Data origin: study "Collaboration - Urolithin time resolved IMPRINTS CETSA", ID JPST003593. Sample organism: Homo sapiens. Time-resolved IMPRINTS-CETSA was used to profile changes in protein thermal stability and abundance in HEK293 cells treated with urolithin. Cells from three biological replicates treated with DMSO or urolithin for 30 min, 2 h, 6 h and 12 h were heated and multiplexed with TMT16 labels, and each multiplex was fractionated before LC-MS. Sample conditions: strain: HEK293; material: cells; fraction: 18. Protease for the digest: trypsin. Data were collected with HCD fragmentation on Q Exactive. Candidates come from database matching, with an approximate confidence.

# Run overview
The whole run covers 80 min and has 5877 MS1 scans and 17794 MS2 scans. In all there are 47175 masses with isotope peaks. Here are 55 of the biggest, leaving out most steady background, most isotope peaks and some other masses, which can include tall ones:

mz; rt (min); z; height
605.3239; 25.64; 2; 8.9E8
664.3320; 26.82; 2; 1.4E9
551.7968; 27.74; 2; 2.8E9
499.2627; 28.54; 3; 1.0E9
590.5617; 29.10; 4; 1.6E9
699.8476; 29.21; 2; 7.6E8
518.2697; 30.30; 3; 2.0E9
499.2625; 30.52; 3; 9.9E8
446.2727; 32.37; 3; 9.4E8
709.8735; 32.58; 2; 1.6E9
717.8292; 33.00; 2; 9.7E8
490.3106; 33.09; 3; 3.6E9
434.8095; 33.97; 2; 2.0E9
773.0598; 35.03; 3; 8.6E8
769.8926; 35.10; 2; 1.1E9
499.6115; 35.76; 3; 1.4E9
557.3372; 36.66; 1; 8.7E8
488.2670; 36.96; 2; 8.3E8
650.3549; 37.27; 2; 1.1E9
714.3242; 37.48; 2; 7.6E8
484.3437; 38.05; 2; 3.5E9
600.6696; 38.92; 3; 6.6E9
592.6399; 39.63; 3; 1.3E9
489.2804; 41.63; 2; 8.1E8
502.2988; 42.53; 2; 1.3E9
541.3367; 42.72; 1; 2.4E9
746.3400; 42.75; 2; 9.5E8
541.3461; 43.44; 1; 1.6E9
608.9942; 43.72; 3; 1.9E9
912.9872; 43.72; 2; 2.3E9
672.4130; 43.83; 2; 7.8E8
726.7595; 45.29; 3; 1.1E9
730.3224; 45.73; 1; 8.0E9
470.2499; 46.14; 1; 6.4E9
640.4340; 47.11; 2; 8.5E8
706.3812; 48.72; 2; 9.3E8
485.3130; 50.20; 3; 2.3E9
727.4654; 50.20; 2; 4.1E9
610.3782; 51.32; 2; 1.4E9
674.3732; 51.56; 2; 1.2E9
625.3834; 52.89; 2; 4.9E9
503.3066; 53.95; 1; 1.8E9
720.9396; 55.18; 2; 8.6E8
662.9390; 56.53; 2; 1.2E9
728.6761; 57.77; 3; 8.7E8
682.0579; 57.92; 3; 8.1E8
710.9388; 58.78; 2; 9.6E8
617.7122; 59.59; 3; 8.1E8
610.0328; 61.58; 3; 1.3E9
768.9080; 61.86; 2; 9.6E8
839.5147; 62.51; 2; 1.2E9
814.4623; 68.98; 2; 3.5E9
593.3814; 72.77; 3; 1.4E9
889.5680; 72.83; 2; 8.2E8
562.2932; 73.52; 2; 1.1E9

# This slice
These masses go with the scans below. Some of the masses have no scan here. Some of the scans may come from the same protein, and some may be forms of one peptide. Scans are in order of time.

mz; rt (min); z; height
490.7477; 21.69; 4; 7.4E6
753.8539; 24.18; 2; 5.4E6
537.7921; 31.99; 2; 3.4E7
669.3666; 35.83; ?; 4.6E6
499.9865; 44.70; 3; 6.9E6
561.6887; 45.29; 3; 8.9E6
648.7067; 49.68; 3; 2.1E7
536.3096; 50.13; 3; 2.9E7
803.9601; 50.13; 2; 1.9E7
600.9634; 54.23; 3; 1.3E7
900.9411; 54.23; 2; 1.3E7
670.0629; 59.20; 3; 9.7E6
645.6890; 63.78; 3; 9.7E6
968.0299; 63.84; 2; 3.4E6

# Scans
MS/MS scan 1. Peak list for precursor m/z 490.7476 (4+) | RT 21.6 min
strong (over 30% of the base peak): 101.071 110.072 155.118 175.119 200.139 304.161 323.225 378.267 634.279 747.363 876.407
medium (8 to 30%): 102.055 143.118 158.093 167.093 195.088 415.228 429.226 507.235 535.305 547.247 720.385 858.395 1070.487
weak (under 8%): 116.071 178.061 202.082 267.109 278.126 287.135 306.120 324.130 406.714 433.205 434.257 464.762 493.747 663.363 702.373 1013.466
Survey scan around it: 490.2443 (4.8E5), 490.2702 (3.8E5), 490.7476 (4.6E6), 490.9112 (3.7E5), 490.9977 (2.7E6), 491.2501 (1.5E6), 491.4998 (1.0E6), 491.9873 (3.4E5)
Candidate: (+304.21)-AVTE(+57.02)QGHELSNEER - 40% / (+304.21)-AVTEQGH(+57.02)ELSNEER - 30%
Source protein: 14-3-3 protein beta/alpha (YWHAB, P31946), if the peptide is right
Peak labels (top candidate): y1 (175.119); y2 (304.161); y3 (433.205); y4 (547.247); y5 (634.279); y6 (747.363); y7 (876.407); y8 (1013.466); y8 2+ (507.235); y9 (1070.487); y1-NH3 (158.093); y2-NH3 (287.135); y7-H2O (858.395); int. GH-CO (167.093); int. GH (195.088); int. SN (202.082); int. HE (267.109); int. GHE-H2O (306.120); int. GHE (324.130); Imm-Q (101.071); Imm-E (102.055); Imm-H (110.072)

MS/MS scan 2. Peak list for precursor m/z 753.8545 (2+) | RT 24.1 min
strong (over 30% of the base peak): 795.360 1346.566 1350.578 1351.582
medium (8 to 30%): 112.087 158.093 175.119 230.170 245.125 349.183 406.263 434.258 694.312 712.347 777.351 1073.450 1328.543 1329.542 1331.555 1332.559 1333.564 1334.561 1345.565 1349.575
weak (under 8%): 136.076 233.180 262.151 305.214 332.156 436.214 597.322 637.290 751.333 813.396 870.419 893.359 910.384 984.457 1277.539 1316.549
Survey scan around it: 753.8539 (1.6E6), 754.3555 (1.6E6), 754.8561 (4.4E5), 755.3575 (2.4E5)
Candidate: (+304.21)-EYDTGGGSSSSR - 99%
Source protein: RNA-binding protein 15 (RBM15, Q96T37)
Peak labels: y1 (175.119); y2 (262.151); y3 (349.183); y4 (436.214); y7 (637.290); y8 (694.312); y9 (795.360); y10 (910.384); y11 (1073.450); b1 (434.258); b2 (597.322); b3 (712.347); b4 (813.396); b5 (870.419); b7 (984.457); y1-NH3 (158.093); y2-NH3 (245.125); y3-NH3 (332.156); y9-H2O (777.351); y10-NH3 (893.359); a1 (406.263); Imm-R-NH3 (112.087); Imm-Y (136.076); tag ion (305.214)

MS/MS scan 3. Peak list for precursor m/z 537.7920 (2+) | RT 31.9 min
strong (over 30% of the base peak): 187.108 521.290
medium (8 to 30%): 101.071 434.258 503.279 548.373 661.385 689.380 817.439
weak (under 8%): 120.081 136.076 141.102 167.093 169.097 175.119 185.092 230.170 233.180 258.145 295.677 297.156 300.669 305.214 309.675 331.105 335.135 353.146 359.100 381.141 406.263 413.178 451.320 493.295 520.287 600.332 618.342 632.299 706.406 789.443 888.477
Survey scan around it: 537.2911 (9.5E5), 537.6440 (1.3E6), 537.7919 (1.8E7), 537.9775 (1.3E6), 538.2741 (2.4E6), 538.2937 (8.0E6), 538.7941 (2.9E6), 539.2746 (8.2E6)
Candidate: (+304.21)-ESPAQAPA - 99%
Source protein: DDRGK domain-containing protein 1 (DDRGK1, Q96HY6)
Peak labels: y2 (187.108); y3 (258.145); b1 (434.258); b2 (521.290); b3 (618.342); b4 (689.380); b5 (817.439); b6 (888.477); y2-H2O (169.097); b2-H2O (503.279); b3-H2O (600.332); a1 (406.263); a2 (493.295); a4 (661.385); a5 (789.443); int. SP (185.092); int. PAQ (297.156); Imm-Q (101.071); tag ion (305.214)

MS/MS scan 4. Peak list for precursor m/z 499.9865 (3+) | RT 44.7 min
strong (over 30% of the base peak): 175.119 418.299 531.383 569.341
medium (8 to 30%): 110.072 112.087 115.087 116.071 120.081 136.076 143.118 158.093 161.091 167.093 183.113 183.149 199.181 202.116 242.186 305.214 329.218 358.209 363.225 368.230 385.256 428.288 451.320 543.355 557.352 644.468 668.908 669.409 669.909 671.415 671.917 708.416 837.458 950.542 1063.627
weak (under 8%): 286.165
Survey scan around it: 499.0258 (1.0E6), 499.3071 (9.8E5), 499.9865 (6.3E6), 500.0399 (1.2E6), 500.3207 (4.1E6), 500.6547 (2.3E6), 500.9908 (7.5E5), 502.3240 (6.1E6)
Candidate: (+304.21)-LLLERPSPIR - 99%
Source protein: RNA-binding protein 15 (RBM15, Q96T37)
Peak labels: y1 (175.119); y3 (385.256); y5 (569.341); y6 2+ (363.225); b1 (418.299); b2 (531.383); b3 (644.468); b7 2+ (557.352); y1-NH3 (158.093); y3-NH3 (368.230); y6-NH3 (708.416); y7-NH3 (837.458); y8-NH3 (950.542); y9-NH3 (1063.627); Imm-R-NH3 (112.087); tag ion (305.214)

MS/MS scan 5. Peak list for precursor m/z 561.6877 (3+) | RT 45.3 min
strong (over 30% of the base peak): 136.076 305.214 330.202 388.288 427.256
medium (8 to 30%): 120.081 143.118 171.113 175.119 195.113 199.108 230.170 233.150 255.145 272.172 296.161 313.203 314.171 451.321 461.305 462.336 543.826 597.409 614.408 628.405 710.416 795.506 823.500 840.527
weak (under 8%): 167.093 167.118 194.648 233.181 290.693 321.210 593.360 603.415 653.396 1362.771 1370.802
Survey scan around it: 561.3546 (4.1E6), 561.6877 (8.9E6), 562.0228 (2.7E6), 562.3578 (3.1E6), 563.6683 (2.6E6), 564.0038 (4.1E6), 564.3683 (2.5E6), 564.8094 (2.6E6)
Candidate: (+304.21)-K(+304.21)YADVIIPR - 98%
Source protein: Uridine-cytidine kinase 1 (UCK1, Q9HA47) (or a close relative)
Peak labels: y1 (175.119); y2 (272.172); y5 (597.409); b4 2+ (543.826); b5 2+ (593.360); y2-NH3 (255.145); y5-NH3 2+ (290.693); Imm-Y (136.076); tag ion (305.214)

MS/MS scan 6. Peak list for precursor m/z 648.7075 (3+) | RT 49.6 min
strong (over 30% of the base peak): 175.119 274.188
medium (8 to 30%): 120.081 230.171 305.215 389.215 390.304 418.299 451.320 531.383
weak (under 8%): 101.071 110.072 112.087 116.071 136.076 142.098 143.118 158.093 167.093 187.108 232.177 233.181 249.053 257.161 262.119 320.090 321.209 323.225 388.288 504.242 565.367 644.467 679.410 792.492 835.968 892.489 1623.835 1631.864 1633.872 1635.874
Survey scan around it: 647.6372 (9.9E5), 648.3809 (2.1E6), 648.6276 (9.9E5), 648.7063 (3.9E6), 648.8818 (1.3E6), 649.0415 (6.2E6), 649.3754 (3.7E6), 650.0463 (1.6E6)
Candidate: (+304.21)-LFNLSK(+304.21)EDDVR - 99%
Source protein: Small ribosomal subunit protein eS6 (RPS6, P62753)
Peak labels: y1 (175.119); y2 (274.188); y3 (389.215); y4 (504.242); b1 (418.299); b2 (565.367); b3 (679.410); b4 (792.492); b9 2+ (835.968); y1-NH3 (158.093); y2-NH3 (257.161); a1 (390.304); int. FN (262.119); Imm-R-NH3 (112.087); Imm-F (120.081); tag ion (305.215)

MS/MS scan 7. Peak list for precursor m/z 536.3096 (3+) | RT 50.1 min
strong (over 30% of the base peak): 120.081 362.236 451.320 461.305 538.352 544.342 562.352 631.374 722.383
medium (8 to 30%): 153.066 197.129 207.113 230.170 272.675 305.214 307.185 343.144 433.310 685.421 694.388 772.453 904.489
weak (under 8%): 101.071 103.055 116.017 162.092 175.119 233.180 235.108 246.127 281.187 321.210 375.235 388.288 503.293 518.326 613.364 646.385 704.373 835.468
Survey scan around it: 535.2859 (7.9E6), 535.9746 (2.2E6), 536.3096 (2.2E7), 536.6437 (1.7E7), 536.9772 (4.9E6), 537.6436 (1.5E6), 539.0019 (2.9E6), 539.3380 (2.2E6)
Candidate: (+304.21)-GVTC(+57.02)LSFSK(+304.21) - 99%
Source protein: WD40 repeat-containing protein SMU1 (SMU1, Q2TAY7)
Peak labels: y1 (451.320); y2 (538.352); y3 (685.421); y4 (772.453); b1 (362.236); b2 (461.305); b3 (562.352); b4 (722.383); b5 (835.468); b3-H2O (544.342); b4-H2O (704.373); b6-H2O (904.489); a2 (433.310); a4 (694.388); int. SF-CO (207.113); int. SF (235.108); Imm-F (120.081); tag ion (305.214)

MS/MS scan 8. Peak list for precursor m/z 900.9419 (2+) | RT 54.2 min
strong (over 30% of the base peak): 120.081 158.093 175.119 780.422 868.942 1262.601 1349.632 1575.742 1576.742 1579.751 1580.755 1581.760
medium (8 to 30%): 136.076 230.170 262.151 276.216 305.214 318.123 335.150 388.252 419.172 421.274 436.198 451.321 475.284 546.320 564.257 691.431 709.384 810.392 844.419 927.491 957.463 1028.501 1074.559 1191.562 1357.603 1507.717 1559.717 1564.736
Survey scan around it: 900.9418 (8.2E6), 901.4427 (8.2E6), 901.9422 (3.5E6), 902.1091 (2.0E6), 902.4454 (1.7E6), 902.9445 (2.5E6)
Candidate: (+304.21)-M(+15.99)SAYAFFVQTC(+57.02)R - 95%
Source protein: High mobility group protein B3 (HMGB3, O15347)
Peak labels: y1 (175.119); y2 (335.150); y3 (436.198); y4 (564.257); y6 (810.392); y7 (957.463); y8 (1028.501); y9 (1191.562); y10 (1262.601); y11 (1349.632); b5 (844.419); y1-NH3 (158.093); y2-NH3 (318.123); y3-NH3 (419.172); b2-CH4SO (475.284); b3-CH4SO (546.320); b4-CH4SO (709.384); b5-CH4SO (780.422); b6-CH4SO (927.491); b7-CH4SO (1074.559); parent-CH4SO 2+ (868.942); Imm-F (120.081); Imm-Y (136.076); tag ion (305.214)

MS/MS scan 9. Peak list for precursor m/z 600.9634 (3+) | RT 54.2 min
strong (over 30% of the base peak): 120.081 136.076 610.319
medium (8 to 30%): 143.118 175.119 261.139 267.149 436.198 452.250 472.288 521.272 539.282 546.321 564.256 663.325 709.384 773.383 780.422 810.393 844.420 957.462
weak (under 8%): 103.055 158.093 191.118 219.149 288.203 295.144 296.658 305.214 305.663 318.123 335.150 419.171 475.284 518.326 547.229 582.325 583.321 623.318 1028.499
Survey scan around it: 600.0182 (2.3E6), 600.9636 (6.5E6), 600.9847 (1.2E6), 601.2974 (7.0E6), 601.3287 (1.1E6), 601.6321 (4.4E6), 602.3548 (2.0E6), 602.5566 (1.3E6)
Same neutral mass as scan 8, at another charge and at about the same time. Shared peaks include scan 8's b5, y1, y2, y3, y4, y6, y7 and y8.
Candidate: (+304.21)-M(+15.99)SAYAFFVQTC(+57.02)R - 99%
Source protein: High mobility group protein B3 (HMGB3, O15347)
Peak labels: y1 (175.119); y2 (335.150); y3 (436.198); y4 (564.256); y5 (663.325); y6 (810.393); y7 (957.462); y8 (1028.499); b1 (452.250); b2 (539.282); b3 (610.319); b4 (773.383); b5 (844.420); y1-NH3 (158.093); y2-NH3 (318.123); y3-NH3 (419.171); y4-NH3 (547.229); b2-CH4SO (475.284); b2-H2O (521.272); b3-CH4SO (546.321); b4-CH4SO (709.384); b5-CH4SO (780.422); a3 (582.325); int. FF-CO (267.149); int. FF (295.144); Imm-F (120.081); Imm-Y (136.076); tag ion (305.214)

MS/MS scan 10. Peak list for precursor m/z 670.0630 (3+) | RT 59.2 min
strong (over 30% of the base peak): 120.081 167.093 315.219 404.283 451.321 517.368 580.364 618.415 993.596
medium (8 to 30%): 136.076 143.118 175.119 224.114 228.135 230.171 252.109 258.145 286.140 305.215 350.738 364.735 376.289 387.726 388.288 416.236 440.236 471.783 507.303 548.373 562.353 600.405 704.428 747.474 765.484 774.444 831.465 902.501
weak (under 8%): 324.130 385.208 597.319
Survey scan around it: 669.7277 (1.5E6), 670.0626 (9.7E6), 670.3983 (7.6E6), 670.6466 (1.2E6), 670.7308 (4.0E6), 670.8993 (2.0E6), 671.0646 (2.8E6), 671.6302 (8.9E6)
Candidate: (+304.21)-VITFIDLAGH(+57.02)EK(+304.21) - 90%
Source protein: GTP-binding protein 1 (GTPBP1, O00178)
Peak labels: y1 (451.321); y2 (580.364); y3 (774.444); y3 2+ (387.726); y4 (831.465); y4 2+ (416.236); y5 (902.501); b1 (404.283); b2 (517.368); b3 (618.415); b4 (765.484); b6 (993.596); y2-H2O (562.353); b3-H2O (600.405); b4-H2O (747.474); a1 (376.289); int. GH(+57.02)-CO (224.114); int. GH(+57.02) (252.109); int. H(+57.02)E (324.130); Imm-F (120.081); tag ion (305.215)

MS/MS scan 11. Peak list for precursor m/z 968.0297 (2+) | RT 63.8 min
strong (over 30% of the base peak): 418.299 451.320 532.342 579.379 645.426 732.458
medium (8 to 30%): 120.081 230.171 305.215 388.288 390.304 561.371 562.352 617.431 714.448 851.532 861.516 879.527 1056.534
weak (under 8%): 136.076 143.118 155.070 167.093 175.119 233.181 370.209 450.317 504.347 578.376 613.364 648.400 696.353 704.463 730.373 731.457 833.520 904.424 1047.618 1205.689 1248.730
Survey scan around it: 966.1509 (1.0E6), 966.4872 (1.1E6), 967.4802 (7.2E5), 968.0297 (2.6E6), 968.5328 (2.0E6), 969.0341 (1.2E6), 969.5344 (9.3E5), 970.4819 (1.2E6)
Candidate: (+304.21)-LNISFPATGC(+47.98)QK(+304.21) - 90%
Source protein: Small ribosomal subunit protein eS6 (RPS6, P62753)
Peak labels: y1 (451.320); y2 (579.379); y3 (730.373); y7 (1056.534); b1 (418.299); b2 (532.342); b3 (645.426); b4 (732.458); b5 (879.527); b7 (1047.618); b9 (1205.689); y2-H2O (561.371); y2-NH3 (562.352); b4-H2O (714.448); b5-H2O (861.516); a1 (390.304); a2 (504.347); a3 (617.431); a4 (704.463); a5 (851.532); Imm-F (120.081); tag ion (305.215)

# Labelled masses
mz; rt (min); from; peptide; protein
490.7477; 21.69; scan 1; (+304.21)-AVTE(+57.02)QGHELSNEER (only a guess); YWHAB, if the peptide is right
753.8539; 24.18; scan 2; (+304.21)-EYDTGGGSSSSR; RBM15
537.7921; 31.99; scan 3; (+304.21)-ESPAQAPA; DDRGK1
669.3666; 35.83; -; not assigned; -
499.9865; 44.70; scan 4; (+304.21)-LLLERPSPIR; RBM15
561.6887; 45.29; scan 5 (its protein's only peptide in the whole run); (+304.21)-K(+304.21)YADVIIPR; UCK1 (or a close relative) (rests on one peptide)
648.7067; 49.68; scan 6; (+304.21)-LFNLSK(+304.21)EDDVR; RPS6
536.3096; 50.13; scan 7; (+304.21)-GVTC(+57.02)LSFSK(+304.21); SMU1
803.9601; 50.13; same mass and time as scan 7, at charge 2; (+304.21)-GVTC(+57.02)LSFSK(+304.21); SMU1
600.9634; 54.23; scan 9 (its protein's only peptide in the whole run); (+304.21)-M(+15.99)SAYAFFVQTC(+57.02)R; HMGB3 (rests on one peptide)
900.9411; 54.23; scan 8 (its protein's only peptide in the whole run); (+304.21)-M(+15.99)SAYAFFVQTC(+57.02)R; HMGB3 (rests on one peptide)
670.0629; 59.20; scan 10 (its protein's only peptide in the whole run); (+304.21)-VITFIDLAGH(+57.02)EK(+304.21); GTPBP1 (rests on one peptide)
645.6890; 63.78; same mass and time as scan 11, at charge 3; (+304.21)-LNISFPATGC(+47.98)QK(+304.21); RPS6
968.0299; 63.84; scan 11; (+304.21)-LNISFPATGC(+47.98)QK(+304.21); RPS6

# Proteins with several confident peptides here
- Scans 2 and 4: 2 peptides of RNA-binding protein 15 (RBM15, Q96T37). These scans cover residues 111-122 and 694-703 of its 977 residues.
- Scans 6 and 11: 2 peptides of Small ribosomal subunit protein eS6 (RPS6, P62753). These scans cover residues 3-14 and 144-154 of its 249 residues.